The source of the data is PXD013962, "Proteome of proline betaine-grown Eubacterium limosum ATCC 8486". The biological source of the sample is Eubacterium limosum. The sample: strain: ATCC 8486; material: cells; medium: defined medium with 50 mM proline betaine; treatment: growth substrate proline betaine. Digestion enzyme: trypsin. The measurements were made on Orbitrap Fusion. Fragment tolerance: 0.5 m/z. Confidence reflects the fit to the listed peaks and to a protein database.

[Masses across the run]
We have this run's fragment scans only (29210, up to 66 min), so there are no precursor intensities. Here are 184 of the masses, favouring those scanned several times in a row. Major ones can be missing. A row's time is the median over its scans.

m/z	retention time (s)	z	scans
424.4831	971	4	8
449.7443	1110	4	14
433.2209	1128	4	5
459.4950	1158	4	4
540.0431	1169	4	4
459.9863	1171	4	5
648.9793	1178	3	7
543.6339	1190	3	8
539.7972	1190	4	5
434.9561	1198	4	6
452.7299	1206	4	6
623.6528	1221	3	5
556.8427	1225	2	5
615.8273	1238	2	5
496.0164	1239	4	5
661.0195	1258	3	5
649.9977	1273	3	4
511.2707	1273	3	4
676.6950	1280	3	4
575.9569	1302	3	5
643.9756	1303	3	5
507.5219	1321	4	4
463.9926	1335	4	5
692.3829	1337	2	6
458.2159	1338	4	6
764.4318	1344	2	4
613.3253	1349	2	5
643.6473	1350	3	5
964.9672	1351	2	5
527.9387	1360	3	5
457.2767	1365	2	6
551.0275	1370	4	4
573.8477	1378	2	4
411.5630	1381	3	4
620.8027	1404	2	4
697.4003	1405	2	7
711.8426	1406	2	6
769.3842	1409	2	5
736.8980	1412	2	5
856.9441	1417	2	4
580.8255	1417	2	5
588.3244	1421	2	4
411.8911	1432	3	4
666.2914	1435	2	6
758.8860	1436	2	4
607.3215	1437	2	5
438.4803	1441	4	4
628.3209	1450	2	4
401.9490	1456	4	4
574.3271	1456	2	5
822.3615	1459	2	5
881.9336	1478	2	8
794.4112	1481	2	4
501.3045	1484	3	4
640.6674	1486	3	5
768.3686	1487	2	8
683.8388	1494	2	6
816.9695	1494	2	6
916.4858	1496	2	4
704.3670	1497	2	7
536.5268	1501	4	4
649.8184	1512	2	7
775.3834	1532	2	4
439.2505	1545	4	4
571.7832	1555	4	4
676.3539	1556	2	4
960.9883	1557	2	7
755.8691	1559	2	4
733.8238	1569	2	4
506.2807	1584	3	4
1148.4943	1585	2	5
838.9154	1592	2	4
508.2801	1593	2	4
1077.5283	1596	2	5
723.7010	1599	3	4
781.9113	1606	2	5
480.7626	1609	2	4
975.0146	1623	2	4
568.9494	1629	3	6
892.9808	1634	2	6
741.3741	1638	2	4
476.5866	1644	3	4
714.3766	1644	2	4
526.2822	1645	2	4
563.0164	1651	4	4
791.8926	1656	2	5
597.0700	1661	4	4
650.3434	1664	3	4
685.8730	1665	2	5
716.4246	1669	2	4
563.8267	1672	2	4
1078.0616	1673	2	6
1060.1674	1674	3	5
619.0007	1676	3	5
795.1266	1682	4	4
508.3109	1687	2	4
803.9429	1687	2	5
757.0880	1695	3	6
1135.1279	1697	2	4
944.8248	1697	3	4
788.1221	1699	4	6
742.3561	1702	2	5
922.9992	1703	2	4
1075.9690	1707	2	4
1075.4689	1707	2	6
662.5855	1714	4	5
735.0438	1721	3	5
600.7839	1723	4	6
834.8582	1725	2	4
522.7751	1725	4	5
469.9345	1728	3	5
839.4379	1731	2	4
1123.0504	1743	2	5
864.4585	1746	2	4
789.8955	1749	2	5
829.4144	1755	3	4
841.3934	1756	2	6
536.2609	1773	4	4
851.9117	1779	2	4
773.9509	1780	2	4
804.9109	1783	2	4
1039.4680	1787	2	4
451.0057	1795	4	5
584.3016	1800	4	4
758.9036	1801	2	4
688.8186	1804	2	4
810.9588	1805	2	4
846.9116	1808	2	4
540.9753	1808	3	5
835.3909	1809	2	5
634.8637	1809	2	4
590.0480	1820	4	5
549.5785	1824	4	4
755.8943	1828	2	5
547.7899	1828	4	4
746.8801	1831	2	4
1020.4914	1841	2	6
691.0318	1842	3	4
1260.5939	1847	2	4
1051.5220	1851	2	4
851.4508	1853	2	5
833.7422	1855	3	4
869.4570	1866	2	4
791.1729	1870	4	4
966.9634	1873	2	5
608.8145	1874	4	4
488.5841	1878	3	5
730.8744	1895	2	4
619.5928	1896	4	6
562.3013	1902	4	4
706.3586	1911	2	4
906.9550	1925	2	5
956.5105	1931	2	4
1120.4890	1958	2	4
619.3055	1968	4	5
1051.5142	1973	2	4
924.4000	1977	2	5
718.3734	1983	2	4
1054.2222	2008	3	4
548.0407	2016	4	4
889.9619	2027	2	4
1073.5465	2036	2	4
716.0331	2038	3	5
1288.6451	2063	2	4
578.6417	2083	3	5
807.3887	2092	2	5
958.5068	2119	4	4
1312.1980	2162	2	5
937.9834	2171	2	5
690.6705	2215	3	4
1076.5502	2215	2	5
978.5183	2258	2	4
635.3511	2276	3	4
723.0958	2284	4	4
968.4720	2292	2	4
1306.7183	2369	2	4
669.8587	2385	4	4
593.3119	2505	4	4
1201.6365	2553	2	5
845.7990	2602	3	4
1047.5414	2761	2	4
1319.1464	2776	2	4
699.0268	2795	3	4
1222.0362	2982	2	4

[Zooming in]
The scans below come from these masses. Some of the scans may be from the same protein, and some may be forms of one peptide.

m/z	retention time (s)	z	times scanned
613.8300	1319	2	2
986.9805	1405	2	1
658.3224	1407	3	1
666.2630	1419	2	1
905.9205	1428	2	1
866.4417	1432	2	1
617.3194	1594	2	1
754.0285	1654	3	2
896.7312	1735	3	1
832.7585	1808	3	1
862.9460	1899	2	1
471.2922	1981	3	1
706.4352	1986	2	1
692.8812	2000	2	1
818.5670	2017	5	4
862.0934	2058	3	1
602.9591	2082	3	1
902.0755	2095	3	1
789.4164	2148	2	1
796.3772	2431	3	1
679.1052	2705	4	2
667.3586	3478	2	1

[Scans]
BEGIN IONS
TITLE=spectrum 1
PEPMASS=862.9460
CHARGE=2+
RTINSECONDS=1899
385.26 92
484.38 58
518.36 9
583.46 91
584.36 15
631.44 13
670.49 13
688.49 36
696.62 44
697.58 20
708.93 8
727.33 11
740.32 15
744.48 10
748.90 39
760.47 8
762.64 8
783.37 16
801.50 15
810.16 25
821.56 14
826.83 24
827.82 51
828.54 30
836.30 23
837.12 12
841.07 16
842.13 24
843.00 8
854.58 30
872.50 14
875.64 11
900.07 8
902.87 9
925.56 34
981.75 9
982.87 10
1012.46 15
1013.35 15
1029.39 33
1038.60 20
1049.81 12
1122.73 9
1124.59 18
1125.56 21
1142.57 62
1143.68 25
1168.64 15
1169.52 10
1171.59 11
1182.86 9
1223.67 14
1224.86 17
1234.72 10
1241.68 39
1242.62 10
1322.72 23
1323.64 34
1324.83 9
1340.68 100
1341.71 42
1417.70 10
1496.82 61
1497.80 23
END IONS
Sequences that fit:
  SYYENSDGIIVVRPL 0.99
Protein: Gamma carbonic anhydrase family protein (B2M23_01165, A0AAC9W1P1)
Ion assignments: y3 (385.26) | y4 (484.38) | y5 (583.46) | y6 (696.62) | y9 (981.75) | y11 (1182.86) | b6 (744.48) | b9 (1029.39) | b10 (1142.57) | b11 (1241.68) | b12 (1340.68) | b13 (1496.82) | b13²⁺ (748.90) | b6-NH3 (727.33) | b9-NH3 (1012.46) | b10-H2O (1124.59) | b10-NH3 (1125.56) | b11-H2O (1223.67) | b12-H2O (1322.72) | b12-NH3 (1323.64) | y5 M+1 (584.36) | y6 M+1 (697.58) | b10 M+1 (1143.68) | b11 M+1 (1242.62) | b12-NH3 M+1 (1324.83) | b12 M+1 (1341.71) | b13 M+1 (1497.80)

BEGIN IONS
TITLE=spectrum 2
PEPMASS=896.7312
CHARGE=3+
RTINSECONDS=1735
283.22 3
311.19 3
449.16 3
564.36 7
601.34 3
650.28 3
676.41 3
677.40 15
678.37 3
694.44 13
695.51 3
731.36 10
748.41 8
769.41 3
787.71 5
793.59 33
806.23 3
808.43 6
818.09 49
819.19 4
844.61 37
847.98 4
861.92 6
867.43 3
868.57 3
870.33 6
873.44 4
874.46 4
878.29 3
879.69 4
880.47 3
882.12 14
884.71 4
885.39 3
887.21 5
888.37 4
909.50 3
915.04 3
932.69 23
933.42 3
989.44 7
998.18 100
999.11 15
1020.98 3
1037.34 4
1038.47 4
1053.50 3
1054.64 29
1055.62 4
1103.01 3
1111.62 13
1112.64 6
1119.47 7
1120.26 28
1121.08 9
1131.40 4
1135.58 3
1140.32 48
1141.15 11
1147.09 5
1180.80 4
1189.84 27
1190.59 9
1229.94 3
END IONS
Sequences that fit:
  FYVGNIMTQPGETDGYTQC(+57.02)DHVR 0.99
Protein: Putative gluconeogenesis factor (B2M23_13405, A0AAC9QVW4)
Ion assignments: y9 (1135.58) | y13²⁺ (769.41) | y14²⁺ (818.09) | y15²⁺ (882.12) | y16²⁺ (932.69) | y17²⁺ (998.18) | y19²⁺ (1111.62) | y20²⁺ (1140.32) | y21²⁺ (1189.84) | y21³⁺ (793.59) | b2 (311.19) | b6 (694.44) | b6-NH3 (677.40) | b8-NH3 (909.50) | b11-H2O (1190.59) | a2 (283.22) | y18²⁺ or b9 (1054.64) | b6-NH3 M+1 (678.37) | b6 M+1 (695.51)

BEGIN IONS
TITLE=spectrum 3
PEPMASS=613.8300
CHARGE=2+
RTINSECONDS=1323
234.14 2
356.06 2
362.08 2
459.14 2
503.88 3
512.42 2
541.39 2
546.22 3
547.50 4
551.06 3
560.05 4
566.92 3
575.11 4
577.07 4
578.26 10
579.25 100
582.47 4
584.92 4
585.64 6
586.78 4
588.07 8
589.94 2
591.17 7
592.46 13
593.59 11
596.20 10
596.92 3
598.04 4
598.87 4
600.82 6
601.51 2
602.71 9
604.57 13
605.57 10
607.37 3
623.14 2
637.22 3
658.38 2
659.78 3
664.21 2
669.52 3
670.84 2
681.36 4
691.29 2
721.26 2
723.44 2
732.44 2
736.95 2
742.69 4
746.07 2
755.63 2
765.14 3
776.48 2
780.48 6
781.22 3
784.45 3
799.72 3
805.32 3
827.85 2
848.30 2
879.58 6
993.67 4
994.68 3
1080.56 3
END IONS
Sequences that fit:
  RIFEAYVNSK 0.98
Protein: Putative gluconeogenesis factor (B2M23_13405, A0AAC9QVW4)
Ion assignments: y6 (681.36) | b6 (780.48) | b7 (879.58) | b8 (993.67) | b9 (1080.56) | y5-H2O (592.46) | precursor-H2O²⁺ (604.57) | b8 M+1 (994.68)

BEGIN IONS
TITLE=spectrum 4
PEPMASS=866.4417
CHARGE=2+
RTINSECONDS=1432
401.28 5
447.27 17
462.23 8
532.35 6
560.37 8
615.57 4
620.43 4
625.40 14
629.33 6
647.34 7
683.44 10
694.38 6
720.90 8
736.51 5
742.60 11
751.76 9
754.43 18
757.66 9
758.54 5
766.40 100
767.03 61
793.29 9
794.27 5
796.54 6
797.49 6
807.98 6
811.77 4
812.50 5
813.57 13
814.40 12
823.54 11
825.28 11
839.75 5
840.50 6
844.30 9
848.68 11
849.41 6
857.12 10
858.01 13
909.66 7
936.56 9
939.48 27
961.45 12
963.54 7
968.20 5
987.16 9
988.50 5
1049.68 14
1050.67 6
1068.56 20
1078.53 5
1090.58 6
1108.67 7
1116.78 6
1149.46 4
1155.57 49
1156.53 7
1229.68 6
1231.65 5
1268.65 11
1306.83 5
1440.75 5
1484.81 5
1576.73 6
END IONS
Sequences that fit:
  AEPQSGILIEQTGSSSK 0.90
Protein: Bifunctional metallophosphatase/5'-nucleotidase (B2M23_11945, A0AAC9QV12)
Ion assignments: y7 (694.38) | y8 (823.54) | y9 (936.56) | y10 (1049.68) | y15²⁺ (766.40) | b7 (683.44) | b8 (796.54) | b9 (909.66) | y5-H2O (447.27) | y15-H2O²⁺ (757.66) | y10 M+1 (1050.67)

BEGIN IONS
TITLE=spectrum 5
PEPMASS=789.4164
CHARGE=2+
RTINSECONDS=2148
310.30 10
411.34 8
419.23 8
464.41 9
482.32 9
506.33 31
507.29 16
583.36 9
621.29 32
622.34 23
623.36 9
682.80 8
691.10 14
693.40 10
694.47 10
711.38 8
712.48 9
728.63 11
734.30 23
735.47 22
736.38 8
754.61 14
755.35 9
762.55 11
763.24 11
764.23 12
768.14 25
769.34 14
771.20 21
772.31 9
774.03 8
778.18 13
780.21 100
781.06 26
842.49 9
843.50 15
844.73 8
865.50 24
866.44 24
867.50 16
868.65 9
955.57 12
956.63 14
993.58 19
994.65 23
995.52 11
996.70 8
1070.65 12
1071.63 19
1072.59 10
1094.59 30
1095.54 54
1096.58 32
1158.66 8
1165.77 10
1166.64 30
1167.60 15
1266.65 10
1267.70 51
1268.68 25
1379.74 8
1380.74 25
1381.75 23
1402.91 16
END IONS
Sequences that fit: none found

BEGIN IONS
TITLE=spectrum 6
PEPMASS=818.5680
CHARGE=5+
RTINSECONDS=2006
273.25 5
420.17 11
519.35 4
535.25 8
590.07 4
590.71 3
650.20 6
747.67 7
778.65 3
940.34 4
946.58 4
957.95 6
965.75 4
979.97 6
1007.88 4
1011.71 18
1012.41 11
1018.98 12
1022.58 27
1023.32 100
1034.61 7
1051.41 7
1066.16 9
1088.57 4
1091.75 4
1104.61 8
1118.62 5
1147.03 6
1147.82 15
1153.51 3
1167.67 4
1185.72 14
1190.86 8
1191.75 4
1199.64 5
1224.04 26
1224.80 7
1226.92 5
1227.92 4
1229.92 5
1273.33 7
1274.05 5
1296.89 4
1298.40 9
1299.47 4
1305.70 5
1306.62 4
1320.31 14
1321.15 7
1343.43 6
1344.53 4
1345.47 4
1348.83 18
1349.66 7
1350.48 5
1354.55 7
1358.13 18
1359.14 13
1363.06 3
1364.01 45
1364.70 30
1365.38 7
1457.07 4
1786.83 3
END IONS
Sequences that fit: unassigned

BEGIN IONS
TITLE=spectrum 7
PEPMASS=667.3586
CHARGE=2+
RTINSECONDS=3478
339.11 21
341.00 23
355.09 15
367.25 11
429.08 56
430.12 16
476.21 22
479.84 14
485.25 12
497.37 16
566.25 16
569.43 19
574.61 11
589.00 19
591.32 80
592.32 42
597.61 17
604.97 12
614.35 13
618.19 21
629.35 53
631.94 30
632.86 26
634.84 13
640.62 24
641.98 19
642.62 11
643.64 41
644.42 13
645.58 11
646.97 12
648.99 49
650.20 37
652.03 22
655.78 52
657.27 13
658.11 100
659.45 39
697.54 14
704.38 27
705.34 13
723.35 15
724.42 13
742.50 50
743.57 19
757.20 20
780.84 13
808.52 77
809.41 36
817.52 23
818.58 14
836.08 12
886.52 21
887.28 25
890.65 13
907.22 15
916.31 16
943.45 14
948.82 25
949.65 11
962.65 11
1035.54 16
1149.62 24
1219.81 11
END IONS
Sequences that fit: not identified

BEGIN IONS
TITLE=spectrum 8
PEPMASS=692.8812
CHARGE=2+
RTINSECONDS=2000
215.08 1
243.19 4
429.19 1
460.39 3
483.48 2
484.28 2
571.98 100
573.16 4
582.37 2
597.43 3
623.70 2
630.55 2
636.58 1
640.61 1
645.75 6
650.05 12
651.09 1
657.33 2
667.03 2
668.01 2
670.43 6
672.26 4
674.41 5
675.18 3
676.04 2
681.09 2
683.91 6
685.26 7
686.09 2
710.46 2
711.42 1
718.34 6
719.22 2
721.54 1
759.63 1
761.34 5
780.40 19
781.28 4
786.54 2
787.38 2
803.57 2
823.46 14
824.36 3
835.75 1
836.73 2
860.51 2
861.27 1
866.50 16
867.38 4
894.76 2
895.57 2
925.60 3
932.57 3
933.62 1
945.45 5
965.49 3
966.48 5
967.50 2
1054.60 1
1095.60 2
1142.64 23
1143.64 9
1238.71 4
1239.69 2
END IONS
Sequences that fit:
  IEPLEETLEAIK 0.99
Protein: Putative gluconeogenesis factor (B2M23_13405, A0AAC9QVW4)
Ion assignments: y4 (460.39) | y6 (674.41) | y7 (803.57) | y8 (932.57) | y10 (1142.64) | y10²⁺ (571.98) | b8 (925.60) | b9 (1054.60) | b11 (1238.71) | y6-NH3 (657.33) | precursor-H2O²⁺ (683.91) | y8 M+1 (933.62) | y10 M+1 (1143.64) | b11 M+1 (1239.69)

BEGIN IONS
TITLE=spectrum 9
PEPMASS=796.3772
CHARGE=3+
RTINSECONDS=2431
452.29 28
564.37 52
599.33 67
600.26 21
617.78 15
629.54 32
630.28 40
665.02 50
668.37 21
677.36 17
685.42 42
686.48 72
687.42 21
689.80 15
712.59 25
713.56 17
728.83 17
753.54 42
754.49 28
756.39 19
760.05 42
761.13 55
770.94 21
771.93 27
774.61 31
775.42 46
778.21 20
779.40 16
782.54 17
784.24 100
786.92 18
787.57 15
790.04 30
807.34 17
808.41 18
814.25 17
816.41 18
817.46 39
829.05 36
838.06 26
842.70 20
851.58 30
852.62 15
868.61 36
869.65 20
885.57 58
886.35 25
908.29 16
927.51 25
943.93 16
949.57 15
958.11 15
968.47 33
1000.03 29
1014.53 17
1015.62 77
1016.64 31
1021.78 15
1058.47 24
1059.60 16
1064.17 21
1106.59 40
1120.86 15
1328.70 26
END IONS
Sequences that fit:
  NC(+57.02)ILALADDENVMQSLFNYR at M+1 0.99
Protein: Putative gluconeogenesis factor (B2M23_13405, A0AAC9QVW4)
Ion assignments: y3 (452.29) | y4 (599.33) | y5 (712.59) | y7 (927.51) | y8 (1058.47) | y14²⁺ (851.58) | y15²⁺ (908.29) | y16²⁺ (943.93) | y17²⁺ (1000.03) | b6 (685.42) | b7 (756.39) | b12 (1328.70) | b12²⁺ (665.02) | b15²⁺ (838.06) | b19²⁺ (1106.59) | b6-NH3 (668.37) | b15-H2O²⁺ (829.05) | b16-H2O²⁺ (885.57) | y4 M+1 (600.26) | y8 M+1 (1059.60)

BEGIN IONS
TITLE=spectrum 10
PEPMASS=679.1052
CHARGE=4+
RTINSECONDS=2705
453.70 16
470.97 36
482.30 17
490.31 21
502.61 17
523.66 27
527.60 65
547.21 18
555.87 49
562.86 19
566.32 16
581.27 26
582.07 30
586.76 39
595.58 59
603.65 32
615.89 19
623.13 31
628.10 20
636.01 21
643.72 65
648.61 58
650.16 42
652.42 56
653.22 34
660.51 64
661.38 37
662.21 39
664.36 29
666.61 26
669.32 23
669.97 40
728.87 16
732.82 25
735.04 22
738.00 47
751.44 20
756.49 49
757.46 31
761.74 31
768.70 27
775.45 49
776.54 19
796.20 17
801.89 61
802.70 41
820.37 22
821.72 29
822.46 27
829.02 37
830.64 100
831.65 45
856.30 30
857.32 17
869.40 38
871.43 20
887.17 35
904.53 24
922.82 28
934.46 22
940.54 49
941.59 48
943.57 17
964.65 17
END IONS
Sequences that fit: unassigned

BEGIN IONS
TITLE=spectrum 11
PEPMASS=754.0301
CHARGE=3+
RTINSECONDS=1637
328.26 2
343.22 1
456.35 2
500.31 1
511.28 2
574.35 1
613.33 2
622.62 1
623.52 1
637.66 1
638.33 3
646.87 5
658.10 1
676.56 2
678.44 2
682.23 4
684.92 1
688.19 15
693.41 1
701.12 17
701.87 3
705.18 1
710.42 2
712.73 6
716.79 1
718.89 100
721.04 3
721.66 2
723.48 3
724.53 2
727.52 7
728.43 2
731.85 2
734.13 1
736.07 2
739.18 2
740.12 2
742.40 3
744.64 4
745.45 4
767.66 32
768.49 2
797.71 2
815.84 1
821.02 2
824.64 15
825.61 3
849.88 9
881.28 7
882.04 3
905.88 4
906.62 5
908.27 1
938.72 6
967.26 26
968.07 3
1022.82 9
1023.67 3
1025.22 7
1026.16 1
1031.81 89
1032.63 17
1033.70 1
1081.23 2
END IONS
Sequences that fit:
  VVEGDLNPSSDTDTHLELYR 0.99
Protein: L-ribulose-5-phosphate 4-epimerase (B2M23_10635, A0AAC9QUJ2)
Ion assignments: y12²⁺ (718.89) | y13²⁺ (767.66) | y14²⁺ (824.64) | y16²⁺ (938.72) | y17²⁺ (967.26) | y18²⁺ (1031.81) | y18³⁺ (688.19) | y19²⁺ (1081.23) | b7 (727.52) | y18-H2O²⁺ or y18-NH3²⁺ (1022.82) | b7 M+1 (728.43)

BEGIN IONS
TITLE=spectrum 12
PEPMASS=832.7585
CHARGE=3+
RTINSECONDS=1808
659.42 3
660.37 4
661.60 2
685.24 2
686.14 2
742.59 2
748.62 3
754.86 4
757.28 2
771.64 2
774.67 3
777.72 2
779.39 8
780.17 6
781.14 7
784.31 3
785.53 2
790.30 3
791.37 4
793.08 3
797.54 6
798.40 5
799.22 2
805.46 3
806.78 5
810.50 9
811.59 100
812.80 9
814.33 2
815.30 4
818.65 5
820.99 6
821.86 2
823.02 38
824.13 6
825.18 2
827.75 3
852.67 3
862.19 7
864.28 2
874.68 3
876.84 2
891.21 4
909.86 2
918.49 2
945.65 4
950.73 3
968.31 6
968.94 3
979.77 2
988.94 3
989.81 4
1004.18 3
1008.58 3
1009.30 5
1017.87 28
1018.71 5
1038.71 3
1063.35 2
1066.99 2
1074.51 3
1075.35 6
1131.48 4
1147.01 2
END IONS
Sequences that fit:
  FSNIGGVVHTHSQWATIWAQAGK at M+1 0.98
Protein: L-ribulose-5-phosphate 4-epimerase (B2M23_10635, A0AAC9QUJ2)
Ion assignments: y6 (660.37) | y19²⁺ (1017.87) | b15²⁺ (811.59)

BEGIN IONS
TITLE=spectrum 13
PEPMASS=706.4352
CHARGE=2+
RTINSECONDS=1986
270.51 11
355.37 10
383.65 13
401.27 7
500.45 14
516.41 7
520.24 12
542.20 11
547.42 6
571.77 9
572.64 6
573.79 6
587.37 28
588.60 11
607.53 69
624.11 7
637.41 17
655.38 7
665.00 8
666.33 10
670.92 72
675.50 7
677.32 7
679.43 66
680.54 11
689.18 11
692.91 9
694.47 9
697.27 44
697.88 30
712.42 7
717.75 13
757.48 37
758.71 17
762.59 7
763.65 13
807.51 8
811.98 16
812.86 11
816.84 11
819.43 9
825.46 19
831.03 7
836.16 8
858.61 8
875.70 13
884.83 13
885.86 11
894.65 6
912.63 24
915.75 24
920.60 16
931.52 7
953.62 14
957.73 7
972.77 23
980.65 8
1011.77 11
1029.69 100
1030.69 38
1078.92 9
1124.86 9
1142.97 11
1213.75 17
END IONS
Sequences that fit:
  VVALGGGTGLSVILR 0.99
Protein: Putative gluconeogenesis factor (B2M23_13405, A0AAC9QVW4)
Ion assignments: y3 (401.27) | y4 (500.45) | y5 (587.37) | y7 (757.48) | y8 (858.61) | y9 (915.75) | y10 (972.77) | y11 (1029.69) | y12 (1142.97) | y13 (1213.75) | y13²⁺ (607.53) | b8 (655.38) | b9 (712.42) | b10 (825.46) | b11 (912.63) | b13 (1124.86) | b8-H2O (637.41) | b9-H2O (694.47) | b10-H2O (807.51) | b11-H2O (894.65) | a4 (355.37) | b12 or y11-H2O (1011.77) | precursor-H2O²⁺ (697.27) | y11 M+1 (1030.69)

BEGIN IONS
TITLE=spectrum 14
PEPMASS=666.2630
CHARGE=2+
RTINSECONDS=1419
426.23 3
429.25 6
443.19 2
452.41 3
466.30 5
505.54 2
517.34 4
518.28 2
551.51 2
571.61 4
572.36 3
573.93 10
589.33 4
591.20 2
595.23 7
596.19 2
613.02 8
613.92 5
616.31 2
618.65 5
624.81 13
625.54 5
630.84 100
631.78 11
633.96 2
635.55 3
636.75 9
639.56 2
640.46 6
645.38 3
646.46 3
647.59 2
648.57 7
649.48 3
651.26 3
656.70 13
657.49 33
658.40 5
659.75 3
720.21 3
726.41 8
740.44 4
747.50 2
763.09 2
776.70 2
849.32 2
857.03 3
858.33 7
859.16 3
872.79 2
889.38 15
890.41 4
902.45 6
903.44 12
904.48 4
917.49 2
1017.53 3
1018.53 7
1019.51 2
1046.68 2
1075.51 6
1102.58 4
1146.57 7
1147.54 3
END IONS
Sequences that fit:
  ANAGEYMEC(+57.02)MR 0.99
Protein: Gamma carbonic anhydrase family protein (B2M23_01165, A0AAC9W1P1)
Ion assignments: y3 (466.30) | y4 (595.23) | y5 (726.41) | y6 (889.38) | y7 (1018.53) | y8 (1075.51) | y9 (1146.57) | y9²⁺ (573.93) | y10²⁺ (630.84) | b5 (443.19) | b5-NH3 (426.23) | b6-NH3 (589.33) | b8-NH3 (849.32) | precursor-H2O²⁺ (657.49) | y4 M+1 (596.19) | y6 M+1 (890.41) | y7 M+1 (1019.51) | y9 M+1 (1147.54)

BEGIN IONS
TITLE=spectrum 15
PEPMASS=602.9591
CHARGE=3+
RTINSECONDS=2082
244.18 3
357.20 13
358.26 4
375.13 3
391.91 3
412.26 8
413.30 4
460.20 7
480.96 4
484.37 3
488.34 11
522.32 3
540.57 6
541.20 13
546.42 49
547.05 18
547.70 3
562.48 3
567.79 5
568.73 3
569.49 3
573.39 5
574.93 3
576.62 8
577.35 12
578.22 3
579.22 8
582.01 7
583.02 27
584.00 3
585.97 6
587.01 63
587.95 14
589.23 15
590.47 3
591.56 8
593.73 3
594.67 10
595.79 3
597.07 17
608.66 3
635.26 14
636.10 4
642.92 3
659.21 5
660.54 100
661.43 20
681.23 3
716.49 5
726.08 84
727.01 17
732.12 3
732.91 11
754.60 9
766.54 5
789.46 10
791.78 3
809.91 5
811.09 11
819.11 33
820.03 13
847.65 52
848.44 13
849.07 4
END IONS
Sequences that fit:
  IGWMFPDSLYLHGDR 0.99
Protein: Cobalamin biosynthesis protein CobQ (PTZ04_08170, A0ABT5UN96)
Ion assignments: y8²⁺ (480.96) | y10²⁺ (587.01) | y11²⁺ (660.54) | y12²⁺ (726.08) | y13²⁺ (819.11) | y13³⁺ (546.42) | y14²⁺ (847.65) | b3 (357.20) | b4 (488.34) | b5 (635.26) | y5-H2O (579.22) | b3 M+1 (358.26) | b5 M+1 (636.10)

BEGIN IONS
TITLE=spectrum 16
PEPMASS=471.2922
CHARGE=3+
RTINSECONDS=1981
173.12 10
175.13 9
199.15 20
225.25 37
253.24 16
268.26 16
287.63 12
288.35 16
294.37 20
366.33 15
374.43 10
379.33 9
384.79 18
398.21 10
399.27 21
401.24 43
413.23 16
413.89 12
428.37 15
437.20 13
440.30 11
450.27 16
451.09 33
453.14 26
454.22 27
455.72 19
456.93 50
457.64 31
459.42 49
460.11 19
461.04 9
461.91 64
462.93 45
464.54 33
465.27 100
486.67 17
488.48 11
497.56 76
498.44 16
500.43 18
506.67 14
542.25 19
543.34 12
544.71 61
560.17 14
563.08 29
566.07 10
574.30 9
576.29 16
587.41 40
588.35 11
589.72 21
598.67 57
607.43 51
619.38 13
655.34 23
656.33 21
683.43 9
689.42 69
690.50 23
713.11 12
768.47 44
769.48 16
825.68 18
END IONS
Same neutral mass as scan 13, at another charge and at about the same time. Shared peaks include that scan's b8, y3, y4, y5 and y13²⁺.
Sequences that fit:
  VVALGGGTGLSVILR 0.99
Protein: Putative gluconeogenesis factor (B2M23_13405, A0AAC9QVW4)
Ion assignments: y1 (175.13) | y2 (288.35) | y3 (401.24) | y4 (500.43) | y5 (587.41) | y5²⁺ (294.37) | y7²⁺ (379.33) | y13²⁺ (607.43) | b2 (199.15) | b5 (440.30) | b8 (655.34) | b10²⁺ (413.23) | b11²⁺ (456.93) | b14²⁺ (619.38) | y6-NH3 (683.43) | b12-H2O²⁺ or b6 (497.56) | b13²⁺ or y12-H2O²⁺ (563.08) | precursor-H2O³⁺ (465.27) | y5 M+1 (588.35)

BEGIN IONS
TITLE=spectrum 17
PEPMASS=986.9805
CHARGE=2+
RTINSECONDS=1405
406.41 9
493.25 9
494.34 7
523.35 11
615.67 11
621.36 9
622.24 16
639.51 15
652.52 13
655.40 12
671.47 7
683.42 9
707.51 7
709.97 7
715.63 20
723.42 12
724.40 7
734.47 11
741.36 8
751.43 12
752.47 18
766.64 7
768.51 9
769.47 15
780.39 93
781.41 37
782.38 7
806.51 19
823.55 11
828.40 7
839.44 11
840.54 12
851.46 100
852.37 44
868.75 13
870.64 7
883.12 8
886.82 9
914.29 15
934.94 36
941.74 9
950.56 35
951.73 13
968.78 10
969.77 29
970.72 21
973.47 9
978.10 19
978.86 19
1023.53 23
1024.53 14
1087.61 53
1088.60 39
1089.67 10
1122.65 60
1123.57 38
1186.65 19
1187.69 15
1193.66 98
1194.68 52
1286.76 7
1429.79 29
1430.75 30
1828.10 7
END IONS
Sequences that fit:
  SNVQDGSVVHVAPGGYC(+57.02)VK 0.99
Protein: Gamma carbonic anhydrase family protein (B2M23_01165, A0AAC9W1P1)
Ion assignments: y3 (406.41) | y6 (683.42) | y7 (780.39) | y8 (851.46) | y9 (950.56) | y10 (1087.61) | y11 (1186.65) | y14 (1429.79) | y14²⁺ (715.63) | y17²⁺ (886.82) | b10 (1023.53) | b11 (1122.65) | b12 (1193.66) | b7-NH3 (671.47) | b8-H2O (769.47) | precursor-H2O²⁺ (978.10) | y7 M+1 (781.41) | y8 M+1 (852.37) | y9 M+1 (951.73) | b10 M+1 (1024.53) | y10 M+1 (1088.60) | b11 M+1 (1123.57) | y11 M+1 (1187.69) | b12 M+1 (1194.68) | y14 M+1 (1430.75)

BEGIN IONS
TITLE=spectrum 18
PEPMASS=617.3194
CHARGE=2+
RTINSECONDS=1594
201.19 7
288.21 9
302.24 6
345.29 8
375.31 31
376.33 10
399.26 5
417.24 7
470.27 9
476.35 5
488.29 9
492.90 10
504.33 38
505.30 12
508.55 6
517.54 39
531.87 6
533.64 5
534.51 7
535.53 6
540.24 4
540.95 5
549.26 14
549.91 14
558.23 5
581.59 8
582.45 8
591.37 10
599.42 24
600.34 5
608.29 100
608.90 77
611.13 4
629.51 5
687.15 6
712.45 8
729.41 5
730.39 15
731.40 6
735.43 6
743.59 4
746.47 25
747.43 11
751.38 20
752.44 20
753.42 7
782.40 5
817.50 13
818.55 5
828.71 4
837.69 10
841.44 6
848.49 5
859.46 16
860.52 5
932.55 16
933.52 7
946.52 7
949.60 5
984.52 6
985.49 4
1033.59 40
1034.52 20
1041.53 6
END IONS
Sequences that fit:
  SLTDAEIESIR 0.99
Protein: Gamma carbonic anhydrase family protein (B2M23_01165, A0AAC9W1P1)
Ion assignments: y2 (288.21) | y3 (375.31) | y4 (504.33) | y6 (746.47) | y7 (817.50) | y8 (932.55) | y9 (1033.59) | y9²⁺ (517.54) | b2 (201.19) | b3 (302.24) | b4 (417.24) | b5 (488.29) | b7 (730.39) | b8 (859.46) | b9 (946.52) | y5-H2O (599.42) | y6-NH3 (729.41) | b4-H2O (399.26) | b5-H2O (470.27) | b7-H2O (712.45) | b8-H2O (841.44) | b10-H2O (1041.53) | precursor-H2O²⁺ (608.29) | y3 M+1 (376.33) | y4 M+1 (505.30) | b7 M+1 (731.40) | y6 M+1 (747.43) | y7 M+1 (818.55) | b8 M+1 (860.52) | y8 M+1 (933.52) | y9 M+1 (1034.52)

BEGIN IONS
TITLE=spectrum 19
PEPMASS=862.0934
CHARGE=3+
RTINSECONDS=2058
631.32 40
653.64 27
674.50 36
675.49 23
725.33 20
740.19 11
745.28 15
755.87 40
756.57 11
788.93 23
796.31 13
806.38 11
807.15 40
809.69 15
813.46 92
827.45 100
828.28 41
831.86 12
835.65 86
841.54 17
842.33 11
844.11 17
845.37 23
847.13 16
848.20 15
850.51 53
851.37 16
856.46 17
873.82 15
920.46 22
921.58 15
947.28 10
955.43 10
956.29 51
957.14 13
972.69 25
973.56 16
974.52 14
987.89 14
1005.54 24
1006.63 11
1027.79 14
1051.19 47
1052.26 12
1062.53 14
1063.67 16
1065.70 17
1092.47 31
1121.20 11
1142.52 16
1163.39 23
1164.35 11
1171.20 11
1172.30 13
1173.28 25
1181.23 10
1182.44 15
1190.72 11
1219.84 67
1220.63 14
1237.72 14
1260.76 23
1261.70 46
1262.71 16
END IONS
Sequences that fit: no confident match

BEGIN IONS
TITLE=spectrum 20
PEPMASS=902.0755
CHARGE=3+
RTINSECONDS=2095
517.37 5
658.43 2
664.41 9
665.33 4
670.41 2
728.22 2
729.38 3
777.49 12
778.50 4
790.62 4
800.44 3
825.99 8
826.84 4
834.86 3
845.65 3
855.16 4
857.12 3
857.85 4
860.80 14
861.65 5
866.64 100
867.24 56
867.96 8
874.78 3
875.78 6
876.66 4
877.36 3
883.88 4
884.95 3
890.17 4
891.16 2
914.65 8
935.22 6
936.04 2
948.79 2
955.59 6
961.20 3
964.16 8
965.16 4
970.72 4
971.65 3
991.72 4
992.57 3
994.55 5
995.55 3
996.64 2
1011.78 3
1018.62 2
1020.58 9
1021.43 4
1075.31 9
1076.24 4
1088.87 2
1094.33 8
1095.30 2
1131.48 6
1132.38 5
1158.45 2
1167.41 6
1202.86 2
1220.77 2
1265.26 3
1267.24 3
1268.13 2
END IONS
Sequences that fit:
  YDAMALGNHEFDYGQDVLFENVR at M+1 0.98
Protein: Bifunctional metallophosphatase/5'-nucleotidase (B2M23_11945, A0AAC9QV12)
Ion assignments: y4 (517.37) | y5 (664.41) | y6 (777.49) | y11²⁺ (670.41) | b16²⁺ (914.65) | b17²⁺ (964.16) | y6 M+1 (778.50)

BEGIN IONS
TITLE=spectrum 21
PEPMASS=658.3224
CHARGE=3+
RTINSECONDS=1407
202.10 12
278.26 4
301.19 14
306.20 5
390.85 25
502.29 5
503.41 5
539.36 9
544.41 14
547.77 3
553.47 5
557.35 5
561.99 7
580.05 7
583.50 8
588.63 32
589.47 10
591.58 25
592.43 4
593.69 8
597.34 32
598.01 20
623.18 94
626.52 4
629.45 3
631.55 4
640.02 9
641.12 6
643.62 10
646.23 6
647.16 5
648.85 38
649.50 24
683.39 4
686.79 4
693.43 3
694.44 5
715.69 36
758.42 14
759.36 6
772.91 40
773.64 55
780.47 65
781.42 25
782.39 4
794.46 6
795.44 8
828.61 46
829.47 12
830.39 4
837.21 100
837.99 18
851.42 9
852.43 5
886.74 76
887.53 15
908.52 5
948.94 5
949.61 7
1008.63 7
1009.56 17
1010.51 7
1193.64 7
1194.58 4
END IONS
Same neutral mass as scan 17, at another charge and at about the same time. Shared peaks include that scan's b12, y6, y7, y8, y14²⁺ and y17²⁺.
Sequences that fit:
  SNVQDGSVVHVAPGGYC(+57.02)VK 0.99
Protein: Gamma carbonic anhydrase family protein (B2M23_01165, A0AAC9W1P1)
Ion assignments: y5 (626.52) | y6 (683.39) | y7 (780.47) | y8 (851.42) | y12²⁺ (643.62) | y14²⁺ (715.69) | y15²⁺ (772.91) | y16²⁺ (837.21) | y17²⁺ (886.74) | y17³⁺ (591.58) | b2 (202.10) | b3 (301.19) | b11²⁺ (561.99) | b12 (1193.64) | b12²⁺ (597.34) | b12-H2O²⁺ (588.63) | b5 or y10²⁺ (544.41) | y7 M+1 (781.42) | y8 M+1 (852.43) | b12 M+1 (1194.58)

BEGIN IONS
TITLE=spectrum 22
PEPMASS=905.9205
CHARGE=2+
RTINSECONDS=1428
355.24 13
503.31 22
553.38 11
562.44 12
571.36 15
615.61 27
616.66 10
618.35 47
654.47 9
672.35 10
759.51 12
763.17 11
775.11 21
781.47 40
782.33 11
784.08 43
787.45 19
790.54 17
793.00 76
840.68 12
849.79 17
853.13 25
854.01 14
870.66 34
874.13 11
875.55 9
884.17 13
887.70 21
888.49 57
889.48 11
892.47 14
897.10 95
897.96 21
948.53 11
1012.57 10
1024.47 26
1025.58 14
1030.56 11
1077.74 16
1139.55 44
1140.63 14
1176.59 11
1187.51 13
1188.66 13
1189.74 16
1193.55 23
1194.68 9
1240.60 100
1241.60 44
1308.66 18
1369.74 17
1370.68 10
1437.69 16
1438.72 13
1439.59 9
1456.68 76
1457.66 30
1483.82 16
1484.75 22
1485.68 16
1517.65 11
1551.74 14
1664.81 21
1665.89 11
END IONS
Sequences that fit:
  ILQSETDDQYDENLK 0.99
Protein: BMP family ABC transporter substrate-binding protein (B2M23_09040, A0AAC9QU54)
Ion assignments: y4 (503.31) | y5 (618.35) | y6 (781.47) | y8 (1024.47) | y9 (1139.55) | y10 (1240.60) | y11 (1369.74) | y12 (1456.68) | y13²⁺ (793.00) | b3 (355.24) | b5 (571.36) | b6 (672.35) | b7 (787.45) | b9 (1030.56) | b10 (1193.55) | b11 (1308.66) | b12 (1437.69) | b13 (1551.74) | b14 (1664.81) | y7-NH3 (892.47) | y13-H2O²⁺ (784.08) | b5-H2O (553.38) | b6-H2O (654.47) | b9-H2O (1012.57) | b10-NH3 (1176.59) | precursor-H2O²⁺ (897.10) | y6 M+1 (782.33) | y8 M+1 (1025.58) | y9 M+1 (1140.63) | b10 M+1 (1194.68) | y10 M+1 (1241.60) | y11 M+1 (1370.68) | b12 M+1 (1438.72) | y12 M+1 (1457.66) | b14 M+1 (1665.89)

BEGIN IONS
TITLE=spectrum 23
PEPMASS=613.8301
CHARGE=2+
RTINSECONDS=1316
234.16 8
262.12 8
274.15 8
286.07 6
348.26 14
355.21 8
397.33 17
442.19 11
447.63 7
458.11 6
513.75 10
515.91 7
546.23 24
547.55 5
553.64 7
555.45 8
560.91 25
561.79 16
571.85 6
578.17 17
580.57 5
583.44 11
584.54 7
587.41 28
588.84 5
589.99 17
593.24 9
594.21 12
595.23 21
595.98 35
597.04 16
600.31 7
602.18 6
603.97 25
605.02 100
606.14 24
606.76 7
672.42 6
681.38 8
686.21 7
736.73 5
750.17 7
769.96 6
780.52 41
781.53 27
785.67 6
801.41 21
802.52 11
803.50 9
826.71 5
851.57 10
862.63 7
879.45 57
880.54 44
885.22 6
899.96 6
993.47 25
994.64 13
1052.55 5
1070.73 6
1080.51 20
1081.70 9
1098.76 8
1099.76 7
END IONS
The same precursor as scan 3 and at about the same time. Shared peaks include scan 3's b6, b7, b8, b9 and y6.
Sequences that fit:
  RIFEAYVNSK 0.99
Protein: Putative gluconeogenesis factor (B2M23_13405, A0AAC9QVW4)
Ion assignments: y2 (234.16) | y3 (348.26) | y6 (681.38) | b4 (546.23) | b6 (780.52) | b7 (879.45) | b8 (993.47) | b9 (1080.51) | y5-NH3 (593.24) | b5-NH3 (600.31) | precursor-H2O²⁺ (605.02) | b6 M+1 (781.53) | b8 M+1 (994.64) | b9 M+1 (1081.70)

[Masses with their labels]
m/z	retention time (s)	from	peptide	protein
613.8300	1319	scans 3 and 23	RIFEAYVNSK	Putative gluconeogenesis factor (A0AAC9QVW4)
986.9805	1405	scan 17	SNVQDGSVVHVAPGGYC(+57.02)VK	Gamma carbonic anhydrase family protein (A0AAC9W1P1)
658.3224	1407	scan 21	SNVQDGSVVHVAPGGYC(+57.02)VK	Gamma carbonic anhydrase family protein (A0AAC9W1P1)
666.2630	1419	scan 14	ANAGEYMEC(+57.02)MR	Gamma carbonic anhydrase family protein (A0AAC9W1P1)
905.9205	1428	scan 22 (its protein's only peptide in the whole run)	ILQSETDDQYDENLK	BMP family ABC transporter substrate-binding protein (A0AAC9QU54) (rests on one peptide)
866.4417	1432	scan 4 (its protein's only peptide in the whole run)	AEPQSGILIEQTGSSSK	Bifunctional metallophosphatase/5'-nucleotidase (A0AAC9QV12) (rests on one peptide)
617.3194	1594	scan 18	SLTDAEIESIR	Gamma carbonic anhydrase family protein (A0AAC9W1P1)
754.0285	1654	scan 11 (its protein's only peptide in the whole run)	VVEGDLNPSSDTDTHLELYR	L-ribulose-5-phosphate 4-epimerase (A0AAC9QUJ2) (rests on one peptide)
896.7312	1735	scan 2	FYVGNIMTQPGETDGYTQC(+57.02)DHVR	Putative gluconeogenesis factor (A0AAC9QVW4)
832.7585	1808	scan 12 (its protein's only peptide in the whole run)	FSNIGGVVHTHSQWATIWAQAGK at M+1	L-ribulose-5-phosphate 4-epimerase (A0AAC9QUJ2) (rests on one peptide)
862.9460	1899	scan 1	SYYENSDGIIVVRPL	Gamma carbonic anhydrase family protein (A0AAC9W1P1)
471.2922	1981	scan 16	VVALGGGTGLSVILR	Putative gluconeogenesis factor (A0AAC9QVW4)
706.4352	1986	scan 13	VVALGGGTGLSVILR	Putative gluconeogenesis factor (A0AAC9QVW4)
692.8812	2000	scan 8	IEPLEETLEAIK	Putative gluconeogenesis factor (A0AAC9QVW4)
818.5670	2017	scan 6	unassigned	-
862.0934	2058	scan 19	unassigned	-
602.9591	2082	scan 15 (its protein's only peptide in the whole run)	IGWMFPDSLYLHGDR	Cobalamin biosynthesis protein CobQ (A0ABT5UN96) (rests on one peptide)
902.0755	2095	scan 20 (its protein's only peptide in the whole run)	YDAMALGNHEFDYGQDVLFENVR at M+1	Bifunctional metallophosphatase/5'-nucleotidase (A0AAC9QV12) (rests on one peptide)
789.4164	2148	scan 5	unassigned	-
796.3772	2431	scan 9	NC(+57.02)ILALADDENVMQSLFNYR at M+1	Putative gluconeogenesis factor (A0AAC9QVW4)
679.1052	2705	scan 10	unassigned	-
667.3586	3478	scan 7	unassigned	-

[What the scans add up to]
- Scans 1, 14, 17, 18 and 21: 4 peptides of Gamma carbonic anhydrase family protein (B2M23_01165, A0AAC9W1P1). These scans cover residues 45-63, 133-154 and 160-174 of its 174 residues.
- Scans 2, 3, 8, 9, 13, 16 and 23: 5 peptides of Putative gluconeogenesis factor (B2M23_13405, A0AAC9QVW4). These scans cover residues 23-37, 76-95, 185-196, 233-255 and 329-338 of its 338 residues.
- Scans 4 and 20: 2 peptides of Bifunctional metallophosphatase/5'-nucleotidase (B2M23_11945, A0AAC9QV12). These scans cover residues 145-167 and 306-322 of its 769 residues.
- Scans 11 and 12: 2 peptides of L-ribulose-5-phosphate 4-epimerase (B2M23_10635, A0AAC9QUJ2). These scans cover residues 66-85 and 87-109 of its 232 residues.